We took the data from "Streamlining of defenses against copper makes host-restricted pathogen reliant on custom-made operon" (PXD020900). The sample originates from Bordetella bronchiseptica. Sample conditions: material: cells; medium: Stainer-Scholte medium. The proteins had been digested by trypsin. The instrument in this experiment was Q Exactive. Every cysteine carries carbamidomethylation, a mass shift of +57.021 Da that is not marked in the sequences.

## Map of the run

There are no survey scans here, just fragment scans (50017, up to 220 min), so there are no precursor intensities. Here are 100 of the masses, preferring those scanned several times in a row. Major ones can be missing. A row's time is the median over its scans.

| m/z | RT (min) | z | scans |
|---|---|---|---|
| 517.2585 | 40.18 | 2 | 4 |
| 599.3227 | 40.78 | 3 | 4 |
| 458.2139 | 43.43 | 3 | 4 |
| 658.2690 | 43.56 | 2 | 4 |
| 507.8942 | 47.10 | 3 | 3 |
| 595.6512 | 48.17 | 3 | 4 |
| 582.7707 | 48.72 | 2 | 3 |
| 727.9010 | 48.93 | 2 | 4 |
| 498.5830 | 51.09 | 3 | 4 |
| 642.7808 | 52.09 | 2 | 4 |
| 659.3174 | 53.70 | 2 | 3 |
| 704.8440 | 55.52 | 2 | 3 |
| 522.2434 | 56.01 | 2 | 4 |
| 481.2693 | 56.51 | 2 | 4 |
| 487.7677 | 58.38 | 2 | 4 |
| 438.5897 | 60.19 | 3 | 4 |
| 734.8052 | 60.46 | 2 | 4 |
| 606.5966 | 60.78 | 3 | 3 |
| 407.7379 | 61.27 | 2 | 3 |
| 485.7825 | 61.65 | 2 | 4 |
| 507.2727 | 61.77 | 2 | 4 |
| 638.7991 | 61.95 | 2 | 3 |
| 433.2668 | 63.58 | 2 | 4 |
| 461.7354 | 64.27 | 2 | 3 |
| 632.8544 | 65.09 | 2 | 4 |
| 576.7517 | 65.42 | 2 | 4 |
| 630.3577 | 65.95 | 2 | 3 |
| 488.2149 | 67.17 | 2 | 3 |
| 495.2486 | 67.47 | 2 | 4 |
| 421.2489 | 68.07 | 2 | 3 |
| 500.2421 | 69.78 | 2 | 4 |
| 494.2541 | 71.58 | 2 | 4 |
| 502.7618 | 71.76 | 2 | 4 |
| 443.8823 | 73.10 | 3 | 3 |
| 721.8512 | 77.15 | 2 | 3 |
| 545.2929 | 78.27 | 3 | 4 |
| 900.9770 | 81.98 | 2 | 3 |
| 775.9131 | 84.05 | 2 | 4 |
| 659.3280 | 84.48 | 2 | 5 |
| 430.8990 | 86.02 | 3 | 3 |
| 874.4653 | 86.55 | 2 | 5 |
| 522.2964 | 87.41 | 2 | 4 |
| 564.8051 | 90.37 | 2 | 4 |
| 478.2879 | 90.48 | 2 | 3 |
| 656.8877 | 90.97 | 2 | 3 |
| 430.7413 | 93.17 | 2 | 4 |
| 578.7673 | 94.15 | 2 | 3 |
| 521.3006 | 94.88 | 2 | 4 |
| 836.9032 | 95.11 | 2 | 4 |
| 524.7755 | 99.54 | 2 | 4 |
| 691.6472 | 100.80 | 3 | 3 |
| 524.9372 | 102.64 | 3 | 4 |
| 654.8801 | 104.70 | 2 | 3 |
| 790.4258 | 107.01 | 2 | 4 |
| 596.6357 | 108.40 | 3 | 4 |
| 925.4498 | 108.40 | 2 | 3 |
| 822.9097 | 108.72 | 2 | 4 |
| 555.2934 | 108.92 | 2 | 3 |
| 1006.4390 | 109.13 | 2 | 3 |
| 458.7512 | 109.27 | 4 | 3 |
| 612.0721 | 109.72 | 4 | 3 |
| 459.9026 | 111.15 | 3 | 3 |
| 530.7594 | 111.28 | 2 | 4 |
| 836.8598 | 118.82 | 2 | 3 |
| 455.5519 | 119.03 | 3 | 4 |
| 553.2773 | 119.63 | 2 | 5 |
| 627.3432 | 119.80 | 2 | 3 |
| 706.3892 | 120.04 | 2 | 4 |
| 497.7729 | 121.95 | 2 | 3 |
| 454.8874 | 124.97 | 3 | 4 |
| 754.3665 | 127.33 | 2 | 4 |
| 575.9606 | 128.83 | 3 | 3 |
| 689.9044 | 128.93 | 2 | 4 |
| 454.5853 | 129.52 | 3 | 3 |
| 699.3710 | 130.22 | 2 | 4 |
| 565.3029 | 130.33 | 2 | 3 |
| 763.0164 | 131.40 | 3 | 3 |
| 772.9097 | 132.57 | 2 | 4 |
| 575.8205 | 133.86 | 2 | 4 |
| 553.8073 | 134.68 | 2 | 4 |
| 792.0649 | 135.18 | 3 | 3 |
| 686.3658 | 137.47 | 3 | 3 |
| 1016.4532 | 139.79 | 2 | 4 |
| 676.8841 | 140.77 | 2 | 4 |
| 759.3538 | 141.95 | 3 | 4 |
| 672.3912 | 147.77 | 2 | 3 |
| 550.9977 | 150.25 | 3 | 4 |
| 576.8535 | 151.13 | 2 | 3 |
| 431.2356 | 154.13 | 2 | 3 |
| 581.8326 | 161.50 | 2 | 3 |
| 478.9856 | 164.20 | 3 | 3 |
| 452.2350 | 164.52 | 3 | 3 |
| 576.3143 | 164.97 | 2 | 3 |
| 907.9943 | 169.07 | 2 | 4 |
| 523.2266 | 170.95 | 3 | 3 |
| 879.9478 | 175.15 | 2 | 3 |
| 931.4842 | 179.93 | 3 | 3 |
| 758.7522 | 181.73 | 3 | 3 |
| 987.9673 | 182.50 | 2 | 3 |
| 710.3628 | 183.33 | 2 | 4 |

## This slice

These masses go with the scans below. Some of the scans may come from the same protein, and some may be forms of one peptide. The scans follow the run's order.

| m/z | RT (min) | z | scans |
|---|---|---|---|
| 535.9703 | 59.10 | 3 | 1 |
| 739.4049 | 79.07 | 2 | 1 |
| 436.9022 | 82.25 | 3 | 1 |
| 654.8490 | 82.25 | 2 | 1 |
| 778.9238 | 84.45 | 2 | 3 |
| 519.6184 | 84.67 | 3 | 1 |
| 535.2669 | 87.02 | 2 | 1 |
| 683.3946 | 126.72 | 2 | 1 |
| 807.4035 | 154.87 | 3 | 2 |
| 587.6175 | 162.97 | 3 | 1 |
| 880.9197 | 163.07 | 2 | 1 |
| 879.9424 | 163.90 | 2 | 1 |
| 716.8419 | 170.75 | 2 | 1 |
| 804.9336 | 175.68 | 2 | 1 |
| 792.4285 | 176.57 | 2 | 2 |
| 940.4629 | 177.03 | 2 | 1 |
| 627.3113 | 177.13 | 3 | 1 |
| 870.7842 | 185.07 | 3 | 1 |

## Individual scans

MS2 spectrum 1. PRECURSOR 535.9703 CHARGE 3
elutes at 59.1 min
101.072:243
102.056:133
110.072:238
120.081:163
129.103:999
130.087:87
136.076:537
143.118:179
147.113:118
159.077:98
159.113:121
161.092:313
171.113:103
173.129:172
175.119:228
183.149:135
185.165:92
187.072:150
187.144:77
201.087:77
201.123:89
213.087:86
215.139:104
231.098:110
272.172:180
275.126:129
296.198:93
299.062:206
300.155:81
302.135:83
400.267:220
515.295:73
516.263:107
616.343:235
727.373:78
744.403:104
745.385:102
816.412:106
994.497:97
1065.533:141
Fragment assignments:
- 175.12: y1
- 272.17: y2
- 400.27: y3
- 515.30: y4
- 616.34: y5
- 744.40: y6
- 994.50: y8
- 1065.53: y9
- 727.37: y6-NH3
- 101.07: Imm-Q
- 136.08: Imm-Y
Peptide call: KVLTVASYQTDKPR (0.99)

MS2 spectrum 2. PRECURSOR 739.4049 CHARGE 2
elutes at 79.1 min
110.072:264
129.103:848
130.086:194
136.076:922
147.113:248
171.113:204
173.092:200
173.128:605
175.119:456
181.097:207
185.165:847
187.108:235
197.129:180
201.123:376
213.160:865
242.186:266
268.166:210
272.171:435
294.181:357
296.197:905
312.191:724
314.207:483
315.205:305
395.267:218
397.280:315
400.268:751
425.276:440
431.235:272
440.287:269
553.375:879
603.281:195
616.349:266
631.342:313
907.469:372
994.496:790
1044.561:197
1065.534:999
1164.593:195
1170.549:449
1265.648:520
Relative to scan 1, the neutral mass is about 128.09 Da lighter. Recurring here: scan 1's y1, y2, y3, y8 and y9.
Fragment assignments:
- 175.12: y1
- 272.17: y2
- 400.27: y3
- 907.47: y7
- 994.50: y8
- 1065.53: y9
- 1164.59: y10
- 1265.65: y11
- 213.16: b2
- 314.21: b3
- 296.20: b3-H2O
- 395.27: b4-H2O
- 185.17: a2
- 171.11: internal VA
- 173.13: internal TV-CO
- 201.12: internal TV
- 136.08: Imm-Y
Peptide call: VLTVASYQTDKPR (0.99)

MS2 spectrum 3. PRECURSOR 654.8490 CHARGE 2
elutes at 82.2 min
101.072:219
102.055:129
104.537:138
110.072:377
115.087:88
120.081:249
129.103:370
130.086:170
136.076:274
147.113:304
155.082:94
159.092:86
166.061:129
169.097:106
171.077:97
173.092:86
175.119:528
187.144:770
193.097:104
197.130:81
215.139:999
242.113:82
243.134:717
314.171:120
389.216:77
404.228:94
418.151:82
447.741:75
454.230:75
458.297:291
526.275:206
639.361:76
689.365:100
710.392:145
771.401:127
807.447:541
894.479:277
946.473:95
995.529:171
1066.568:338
Fragment assignments:
- 175.12: y1
- 389.22: y3
- 526.28: y4
- 639.36: y5
- 710.39: y6
- 807.45: y7
- 404.23: y7++
- 894.48: y8
- 447.74: y8++
- 995.53: y9
- 1066.57: y10
- 243.13: b2
- 314.17: b3
- 215.14: a2
- 155.08: internal AT-H2O
- 169.10: internal PA
- 173.09: internal AT
- 102.06: Imm-E
- 110.07: Imm-H
Peptide call: LEATSPALHVDR (0.99)

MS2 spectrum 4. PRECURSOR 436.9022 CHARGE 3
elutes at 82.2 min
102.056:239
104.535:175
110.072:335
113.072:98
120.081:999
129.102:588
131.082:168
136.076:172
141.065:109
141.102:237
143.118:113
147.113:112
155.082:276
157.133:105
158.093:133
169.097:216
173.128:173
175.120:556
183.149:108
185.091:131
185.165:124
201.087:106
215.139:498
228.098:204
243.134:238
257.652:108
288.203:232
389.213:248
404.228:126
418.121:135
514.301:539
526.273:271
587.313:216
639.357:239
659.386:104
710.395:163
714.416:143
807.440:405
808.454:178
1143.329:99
Same neutral mass as scan 3, at another charge and at about the same time. Recurring here: scan 3's b2, y1, y3, y4, y5, y6, y7 and y7++.
Fragment assignments:
- 175.12: y1
- 389.21: y3
- 526.27: y4
- 639.36: y5
- 710.40: y6
- 807.44: y7
- 404.23: y7++
- 243.13: b2
- 158.09: y1-NH3
- 215.14: a2
- 102.06: Imm-E
- 110.07: Imm-H
Peptide call: LEATSPALHVDR (0.99)

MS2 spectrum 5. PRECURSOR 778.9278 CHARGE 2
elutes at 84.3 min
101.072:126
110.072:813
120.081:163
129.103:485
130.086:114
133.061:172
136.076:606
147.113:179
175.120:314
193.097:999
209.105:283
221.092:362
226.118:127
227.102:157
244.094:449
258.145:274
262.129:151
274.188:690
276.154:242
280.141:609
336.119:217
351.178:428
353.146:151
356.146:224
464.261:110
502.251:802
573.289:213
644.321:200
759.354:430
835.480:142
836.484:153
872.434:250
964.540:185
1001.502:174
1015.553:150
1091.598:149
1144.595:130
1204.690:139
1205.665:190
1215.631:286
Fragment assignments:
- 175.12: y1
- 1015.55: y9
- 1144.60: y10
- 1215.63: y11
- 101.07: Imm-Q
Peptide call: VNKAESDQVVQALR (0.90)
Likely co-fragmented peptide: AAHALQGAPHVIDVR [z=2] - y2 274.19, b3 280.14, b4 351.18, b5 464.26, y7 835.48, y10 1091.60

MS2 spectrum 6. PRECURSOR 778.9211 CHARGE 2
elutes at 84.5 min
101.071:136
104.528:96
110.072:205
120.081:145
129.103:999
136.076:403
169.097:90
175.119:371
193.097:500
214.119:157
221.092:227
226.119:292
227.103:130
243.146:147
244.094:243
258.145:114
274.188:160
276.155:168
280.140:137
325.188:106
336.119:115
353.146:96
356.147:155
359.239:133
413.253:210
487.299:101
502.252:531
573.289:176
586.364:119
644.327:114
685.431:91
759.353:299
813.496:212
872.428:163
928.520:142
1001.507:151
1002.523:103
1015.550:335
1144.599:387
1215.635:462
The same precursor as scan 5 and at about the same time. The peaks in common include that scan's y1, y9, y10 and y11.
Fragment assignments:
- 175.12: y1
- 359.24: y3
- 487.30: y4
- 586.36: y5
- 685.43: y6
- 813.50: y7
- 928.52: y8
- 1015.55: y9
- 1144.60: y10
- 1215.64: y11
- 214.12: b2
- 413.25: b4
- 872.43: b8
- 325.19: b3-NH3
- 101.07: Imm-Q
Peptide call: VNKAESDQVVQALR (0.99)

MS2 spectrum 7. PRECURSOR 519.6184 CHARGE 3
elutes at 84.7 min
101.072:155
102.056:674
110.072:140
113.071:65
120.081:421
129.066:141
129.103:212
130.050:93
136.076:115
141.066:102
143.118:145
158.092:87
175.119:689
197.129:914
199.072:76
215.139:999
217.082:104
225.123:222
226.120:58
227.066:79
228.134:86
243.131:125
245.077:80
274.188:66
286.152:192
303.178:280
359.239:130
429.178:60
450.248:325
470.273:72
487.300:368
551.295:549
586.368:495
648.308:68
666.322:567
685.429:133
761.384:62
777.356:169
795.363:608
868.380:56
The same neutral mass as scan 6, at another charge and at about the same time. Recurring here: scan 6's y1, y3, y4 and y5.
Fragment assignments:
- 175.12: y1
- 359.24: y3
- 487.30: y4
- 586.37: y5
- 158.09: y1-NH3
- 470.27: y4-NH3
- 101.07: Imm-Q
- 102.06: Imm-E
Peptide call: VNKAESDQVVQALR (0.90)

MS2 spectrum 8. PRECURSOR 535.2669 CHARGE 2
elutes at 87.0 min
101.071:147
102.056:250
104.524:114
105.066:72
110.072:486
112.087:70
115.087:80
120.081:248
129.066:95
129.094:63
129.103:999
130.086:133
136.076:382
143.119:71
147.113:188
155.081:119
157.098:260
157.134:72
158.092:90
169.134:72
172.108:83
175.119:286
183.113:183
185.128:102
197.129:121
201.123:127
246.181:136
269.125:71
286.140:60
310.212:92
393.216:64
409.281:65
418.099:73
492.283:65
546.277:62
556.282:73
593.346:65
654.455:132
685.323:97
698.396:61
Fragment assignments:
- 147.11: y1
- 246.18: y2
- 393.22: y3
- 556.28: y4
- 685.32: y5
- 157.10: b2
- 286.14: b3
- 130.09: y1-NH3
- 492.28: y4-CH4SO
- 129.10: a2
- 102.06: Imm-E
- 136.08: Imm-Y
Peptide call: GVEVEYM(ox)VK (0.99)

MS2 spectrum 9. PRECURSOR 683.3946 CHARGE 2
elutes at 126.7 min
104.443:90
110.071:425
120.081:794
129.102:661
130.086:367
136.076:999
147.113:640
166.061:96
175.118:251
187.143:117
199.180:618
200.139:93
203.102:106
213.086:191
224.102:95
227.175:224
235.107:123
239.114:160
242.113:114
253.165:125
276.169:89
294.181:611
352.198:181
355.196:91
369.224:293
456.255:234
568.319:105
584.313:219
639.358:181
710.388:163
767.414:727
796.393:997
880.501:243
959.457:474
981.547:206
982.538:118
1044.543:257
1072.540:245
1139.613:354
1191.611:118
Fragment assignments:
- 175.12: y1
- 369.22: y3
- 568.32: y5
- 639.36: y6
- 710.39: y7
- 767.41: y8
- 880.50: y9
- 981.55: y10
- 1139.61: y12
- 227.18: b2
- 352.20: y3-NH3
- 199.18: a2
Peptide call: LIGTTLGAAAQPPR (0.99)

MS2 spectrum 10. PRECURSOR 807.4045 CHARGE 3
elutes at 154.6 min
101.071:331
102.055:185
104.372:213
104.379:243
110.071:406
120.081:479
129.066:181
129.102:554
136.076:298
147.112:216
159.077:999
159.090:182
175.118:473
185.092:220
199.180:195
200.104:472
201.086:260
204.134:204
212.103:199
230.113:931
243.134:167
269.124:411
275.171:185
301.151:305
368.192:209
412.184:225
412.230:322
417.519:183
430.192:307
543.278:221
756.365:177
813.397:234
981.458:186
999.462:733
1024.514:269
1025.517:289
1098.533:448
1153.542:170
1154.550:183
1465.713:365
Fragment assignments:
- 147.11: y1
- 204.13: y2
- 275.17: y3
- 412.23: y4
- 756.37: y7
- 999.46: y9
- 1098.53: y10
- 1465.71: y14
- 159.08: b2
- 230.11: b3
- 301.15: b4
- 430.19: b5
- 543.28: b6
- 129.10: y1-H2O
- 981.46: y9-H2O
- 212.10: b3-H2O
- 412.18: b5-H2O
- 129.07: internal GA
- 200.10: internal AQ
- 201.09: internal AE
- 243.13: internal EL
- 269.12: internal NPG
- 368.19: internal PGNV
- 101.07: Imm-Q
- 102.06: Imm-E
- 110.07: Imm-H
- 159.09: Imm-W
Peptide call: TGAAELVAQNPGNVVGWQTDHAGK (0.99)

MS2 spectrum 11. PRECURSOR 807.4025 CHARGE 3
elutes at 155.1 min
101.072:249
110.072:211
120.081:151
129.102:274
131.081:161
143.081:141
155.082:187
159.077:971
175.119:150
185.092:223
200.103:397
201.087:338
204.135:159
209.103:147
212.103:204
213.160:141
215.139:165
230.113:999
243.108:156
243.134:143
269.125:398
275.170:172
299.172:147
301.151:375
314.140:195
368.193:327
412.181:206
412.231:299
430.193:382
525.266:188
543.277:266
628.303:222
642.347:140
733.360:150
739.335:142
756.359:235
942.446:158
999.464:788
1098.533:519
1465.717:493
The same precursor as scan 10. Recurring here: scan 10's b6, y2, y3, y4, y7, y9, y10 and y14.
Fragment assignments:
- 204.14: y2
- 275.17: y3
- 412.23: y4
- 628.30: y6
- 756.36: y7
- 942.45: y8
- 999.46: y9
- 1098.53: y10
- 1465.72: y14
- 733.36: y14++
- 159.08: b2
- 230.11: b3
- 301.15: b4
- 430.19: b5
- 543.28: b6
- 642.35: b7
- 129.10: y1-H2O
- 739.34: y7-NH3
- 212.10: b3-H2O
- 412.18: b5-H2O
- 525.27: b6-H2O
- 131.08: a2
- 143.08: internal AA
- 155.08: internal PG
- 200.10: internal AQ
- 201.09: internal AE
- 209.10: internal HA
- 213.16: internal LV
- 215.14: internal EL-CO
- 243.11: internal QN
- 243.13: internal EL
- 269.13: internal NPG
- 299.17: internal VAQ
- 368.19: internal PGNV
- 101.07: Imm-Q
- 110.07: Imm-H
Peptide call: TGAAELVAQNPGNVVGWQTDHAGK (0.99)

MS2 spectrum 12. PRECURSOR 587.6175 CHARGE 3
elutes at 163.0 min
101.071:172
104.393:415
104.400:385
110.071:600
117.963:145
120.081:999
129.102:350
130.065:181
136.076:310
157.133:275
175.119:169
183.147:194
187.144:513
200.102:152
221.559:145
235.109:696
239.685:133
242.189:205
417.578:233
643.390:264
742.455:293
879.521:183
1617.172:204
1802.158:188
Fragment assignments:
- 175.12: y1
- 643.39: y6
- 742.46: y7
- 879.52: y8
- 235.11: a2
- 110.07: Imm-H
- 120.08: Imm-F
Peptide call: DFGGDENFHVLAVNAR (0.90)

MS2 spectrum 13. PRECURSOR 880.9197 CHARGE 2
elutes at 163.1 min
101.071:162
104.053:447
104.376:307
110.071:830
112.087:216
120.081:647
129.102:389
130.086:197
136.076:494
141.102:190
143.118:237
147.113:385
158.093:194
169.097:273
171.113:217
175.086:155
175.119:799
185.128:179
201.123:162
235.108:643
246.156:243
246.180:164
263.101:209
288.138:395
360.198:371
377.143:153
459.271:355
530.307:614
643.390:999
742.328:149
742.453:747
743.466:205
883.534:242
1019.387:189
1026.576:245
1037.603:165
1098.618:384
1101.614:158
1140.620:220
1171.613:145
The same neutral mass as scan 12, at another charge and at about the same time. Shared peaks include scan 12's y1, y6 and y7.
Fragment assignments:
- 175.12: y1
- 246.16: y2
- 360.20: y3
- 459.27: y4
- 530.31: y5
- 643.39: y6
- 742.45: y7
- 1026.58: y9
- 1140.62: y10
- 263.10: b2
- 377.14: b4
- 1019.39: b9
- 158.09: y1-NH3
- 235.11: a2
- 143.12: internal AV-CO
- 171.11: internal AV
- 185.13: internal LA
- 110.07: Imm-H
- 112.09: Imm-R-NH3
- 120.08: Imm-F
Peptide call: DFGGDENFHVLAVNAR (0.99)

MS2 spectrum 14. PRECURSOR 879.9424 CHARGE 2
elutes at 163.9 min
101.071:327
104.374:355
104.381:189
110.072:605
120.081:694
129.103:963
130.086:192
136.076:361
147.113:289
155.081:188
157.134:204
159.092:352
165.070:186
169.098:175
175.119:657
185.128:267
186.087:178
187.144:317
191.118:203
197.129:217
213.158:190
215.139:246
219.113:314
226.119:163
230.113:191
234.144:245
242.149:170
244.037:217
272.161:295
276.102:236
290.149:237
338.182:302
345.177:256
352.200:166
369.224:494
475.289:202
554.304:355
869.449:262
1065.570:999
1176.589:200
Fragment assignments:
- 175.12: y1
- 369.22: y3
- 554.30: y5
- 869.45: y8
- 1065.57: y10
- 215.14: b2
- 272.16: b3
- 352.20: y3-NH3
- 197.13: b2-H2O
- 187.14: a2
- 101.07: Imm-Q
- 120.08: Imm-F
Peptide call: TLGFM(ox)QPVSIDGQPPR (0.90)

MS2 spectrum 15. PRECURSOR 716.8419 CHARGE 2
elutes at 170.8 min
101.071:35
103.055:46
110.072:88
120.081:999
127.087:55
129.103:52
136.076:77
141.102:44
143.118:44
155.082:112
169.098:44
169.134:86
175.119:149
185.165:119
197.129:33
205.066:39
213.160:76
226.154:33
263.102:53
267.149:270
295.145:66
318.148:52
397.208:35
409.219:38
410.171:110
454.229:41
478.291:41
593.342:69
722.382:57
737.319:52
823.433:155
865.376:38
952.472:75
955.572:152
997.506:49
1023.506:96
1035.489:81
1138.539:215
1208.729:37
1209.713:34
Fragment assignments:
- 175.12: y1
- 409.22: y3
- 593.34: y5
- 722.38: y6
- 823.43: y7
- 952.47: y8
- 1023.51: y9
- 1138.54: y10
- 295.15: b2
- 410.17: b3
- 267.15: a2
- 263.10: internal FD
- 120.08: Imm-F
- 136.08: Imm-Y
Peptide call: FFDAETEALYAR (0.99)

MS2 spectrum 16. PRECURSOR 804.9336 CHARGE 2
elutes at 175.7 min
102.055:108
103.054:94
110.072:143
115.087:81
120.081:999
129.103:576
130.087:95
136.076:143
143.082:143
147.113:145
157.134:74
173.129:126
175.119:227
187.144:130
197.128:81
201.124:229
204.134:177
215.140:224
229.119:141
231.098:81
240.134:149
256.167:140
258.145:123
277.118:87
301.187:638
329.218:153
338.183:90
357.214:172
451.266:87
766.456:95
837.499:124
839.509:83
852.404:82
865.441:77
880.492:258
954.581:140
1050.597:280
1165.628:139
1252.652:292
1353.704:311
Fragment assignments:
- 175.12: y1
- 338.18: y2
- 451.27: y3
- 880.49: y7
- 1050.60: y9
- 1165.63: y10
- 1252.65: y11
- 1353.70: y12
- 143.08: b2
- 256.17: b3
- 357.21: b4
- 115.09: a2
- 329.22: a4
- 136.08: Imm-Y
Peptide call: AAITSDGLNTTLLYR (0.99)

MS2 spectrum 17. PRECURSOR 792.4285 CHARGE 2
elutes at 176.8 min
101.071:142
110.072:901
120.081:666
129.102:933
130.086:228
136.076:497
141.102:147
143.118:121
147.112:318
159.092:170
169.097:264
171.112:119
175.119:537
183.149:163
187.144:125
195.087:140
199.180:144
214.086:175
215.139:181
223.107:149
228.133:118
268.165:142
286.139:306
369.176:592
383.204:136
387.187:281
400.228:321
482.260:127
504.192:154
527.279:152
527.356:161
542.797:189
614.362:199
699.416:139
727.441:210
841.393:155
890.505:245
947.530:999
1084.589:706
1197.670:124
Fragment assignments:
- 175.12: y1
- 400.23: y4
- 614.36: y6
- 727.44: y7
- 890.51: y8
- 947.53: y9
- 1084.59: y10
- 542.80: y10++
- 1197.67: y11
- 286.14: b3
- 387.19: b4
- 383.20: y4-NH3
- 369.18: b4-H2O
- 482.26: b5-H2O
- 141.10: internal PA-CO
- 143.12: internal GL-CO
- 169.10: internal PA
- 171.11: internal GL
- 187.14: internal LT-CO
- 195.09: internal HG
- 215.14: internal LT
- 110.07: Imm-H
- 136.08: Imm-Y
Peptide call: DGLTIHGYLTLPAGR (0.99)

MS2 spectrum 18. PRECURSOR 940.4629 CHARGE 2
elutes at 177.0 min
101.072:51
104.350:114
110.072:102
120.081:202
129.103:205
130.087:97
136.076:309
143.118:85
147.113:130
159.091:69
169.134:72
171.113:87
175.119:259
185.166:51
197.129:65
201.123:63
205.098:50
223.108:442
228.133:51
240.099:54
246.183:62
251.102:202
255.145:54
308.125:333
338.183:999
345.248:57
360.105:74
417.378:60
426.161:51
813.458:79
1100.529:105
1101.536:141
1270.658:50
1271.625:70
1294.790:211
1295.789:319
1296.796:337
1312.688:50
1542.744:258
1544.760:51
Fragment assignments:
- 175.12: y1
- 338.18: y2
- 360.11: b3
- 1542.74: b14
- 120.08: Imm-F
- 136.08: Imm-Y
Peptide call: DDEAAPFRPLITTDYR (0.60)

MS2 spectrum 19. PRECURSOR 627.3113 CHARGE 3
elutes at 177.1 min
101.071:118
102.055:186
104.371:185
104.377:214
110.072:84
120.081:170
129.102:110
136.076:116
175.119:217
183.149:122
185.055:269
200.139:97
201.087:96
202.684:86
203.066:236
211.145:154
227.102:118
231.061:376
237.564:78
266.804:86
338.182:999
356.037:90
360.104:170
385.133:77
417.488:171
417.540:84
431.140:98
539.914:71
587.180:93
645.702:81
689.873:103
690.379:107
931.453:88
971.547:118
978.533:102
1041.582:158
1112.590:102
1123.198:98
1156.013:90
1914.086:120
Fragment assignments:
- 175.12: y1
- 338.18: y2
- 689.87: y11++
- 231.06: b2
- 360.10: b3
- 431.14: b4
- 203.07: a2
- 183.15: internal PL-CO
- 201.09: internal EA
- 211.15: internal PL
- 102.06: Imm-E
- 120.08: Imm-F
- 136.08: Imm-Y
- 690.38: y11++ iso1
Peptide call: DDEAAPFRPLITTDYR (0.90)

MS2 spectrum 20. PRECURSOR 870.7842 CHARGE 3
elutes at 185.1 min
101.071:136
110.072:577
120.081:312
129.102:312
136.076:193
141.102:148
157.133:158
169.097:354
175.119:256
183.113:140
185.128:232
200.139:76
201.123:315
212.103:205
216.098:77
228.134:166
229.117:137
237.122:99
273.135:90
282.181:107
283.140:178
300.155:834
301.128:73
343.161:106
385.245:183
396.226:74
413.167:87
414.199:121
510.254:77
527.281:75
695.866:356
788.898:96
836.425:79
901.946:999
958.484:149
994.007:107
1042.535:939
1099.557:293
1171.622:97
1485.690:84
Fragment assignments:
- 175.12: y1
- 836.43: y7
- 695.87: y12++
- 788.90: y14++
- 901.95: y16++
- 958.48: y17++
- 994.01: y18++
- 1042.54: y19++
- 1099.56: y20++
- 185.13: b2
- 300.16: b3
- 527.28: b5
- 1171.62: y10-NH3
- 510.25: b5-NH3
- 157.13: a2
- 141.10: internal PA-CO
- 169.10: internal PA
- 200.14: internal IN-CO
- 201.12: internal DI-CO
- 212.10: internal NP
- 216.10: internal QS
- 228.13: internal IN
- 229.12: internal DI
- 282.18: internal PAI
- 283.14: internal NPA
- 343.16: internal DIN
- 396.23: internal INPA
- 413.17: internal PEAD
- 414.20: internal ADIN
- 101.07: Imm-Q
- 136.08: Imm-Y
Peptide call: LADINPAIPEADMAPVRPVSYQSR (0.90)

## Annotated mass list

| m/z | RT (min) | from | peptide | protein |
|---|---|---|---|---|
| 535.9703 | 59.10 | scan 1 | KVLTVASYQTDKPR | Peptidase, S9A/B/C family, catalytic domain protein (A0ABR4RBN1) |
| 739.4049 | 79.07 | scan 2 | VLTVASYQTDKPR | Peptidase, S9A/B/C family, catalytic domain protein (A0ABR4RBN1) |
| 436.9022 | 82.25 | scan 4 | LEATSPALHVDR | Peptidase, S9A/B/C family, catalytic domain protein (A0ABR4RBN1) |
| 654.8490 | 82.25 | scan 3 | LEATSPALHVDR | Peptidase, S9A/B/C family, catalytic domain protein (A0ABR4RBN1) |
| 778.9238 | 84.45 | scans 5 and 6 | VNKAESDQVVQALR | Peptidase, S9A/B/C family, catalytic domain protein (A0ABR4RBN1) |
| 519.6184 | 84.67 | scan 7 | VNKAESDQVVQALR | Peptidase, S9A/B/C family, catalytic domain protein (A0ABR4RBN1) |
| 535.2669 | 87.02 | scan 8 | GVEVEYM(ox)VK | Peptidase, S9A/B/C family, catalytic domain protein (A0ABR4RBN1) |
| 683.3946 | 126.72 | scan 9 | LIGTTLGAAAQPPR | Peptidase, S9A/B/C family, catalytic domain protein (A0ABR4RBN1) |
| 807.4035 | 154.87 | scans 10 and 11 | TGAAELVAQNPGNVVGWQTDHAGK | Peptidase, S9A/B/C family, catalytic domain protein (A0ABR4RBN1) |
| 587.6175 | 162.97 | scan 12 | DFGGDENFHVLAVNAR | Peptidase, S9A/B/C family, catalytic domain protein (A0ABR4RBN1) |
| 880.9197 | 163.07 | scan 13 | DFGGDENFHVLAVNAR | Peptidase, S9A/B/C family, catalytic domain protein (A0ABR4RBN1) |
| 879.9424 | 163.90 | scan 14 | TLGFM(ox)QPVSIDGQPPR | Peptidase, S9A/B/C family, catalytic domain protein (A0ABR4RBN1) |
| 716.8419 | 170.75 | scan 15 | FFDAETEALYAR | Peptidase, S9A/B/C family, catalytic domain protein (A0ABR4RBN1) |
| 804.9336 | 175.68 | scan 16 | AAITSDGLNTTLLYR | Peptidase, S9A/B/C family, catalytic domain protein (A0ABR4RBN1) |
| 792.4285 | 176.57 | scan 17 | DGLTIHGYLTLPAGR | Peptidase, S9A/B/C family, catalytic domain protein (A0ABR4RBN1) |
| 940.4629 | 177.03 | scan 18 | DDEAAPFRPLITTDYR (uncertain) | Peptidase, S9A/B/C family, catalytic domain protein (A0ABR4RBN1), if the peptide is right |
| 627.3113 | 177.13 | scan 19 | DDEAAPFRPLITTDYR | Peptidase, S9A/B/C family, catalytic domain protein (A0ABR4RBN1) |
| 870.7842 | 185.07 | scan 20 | LADINPAIPEADMAPVRPVSYQSR | Peptidase, S9A/B/C family, catalytic domain protein (A0ABR4RBN1) |

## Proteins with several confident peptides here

- Scans 1, 2, 3, 4, 5, 6, 7, 8, 9, 10, 11, 12, 13, 14, 15, 16, 17, 19 and 20: 14 peptides of Peptidase, S9A/B/C family, catalytic domain protein (L490_2918, A0ABR4RBN1). These scans cover residues 14-27, 51-66, 110-125, 174-197, 200-230, 290-303, 306-317, 365-403, 556-567, 583-596 and 599-607 of its 637 residues. Scan 18 may belong here too.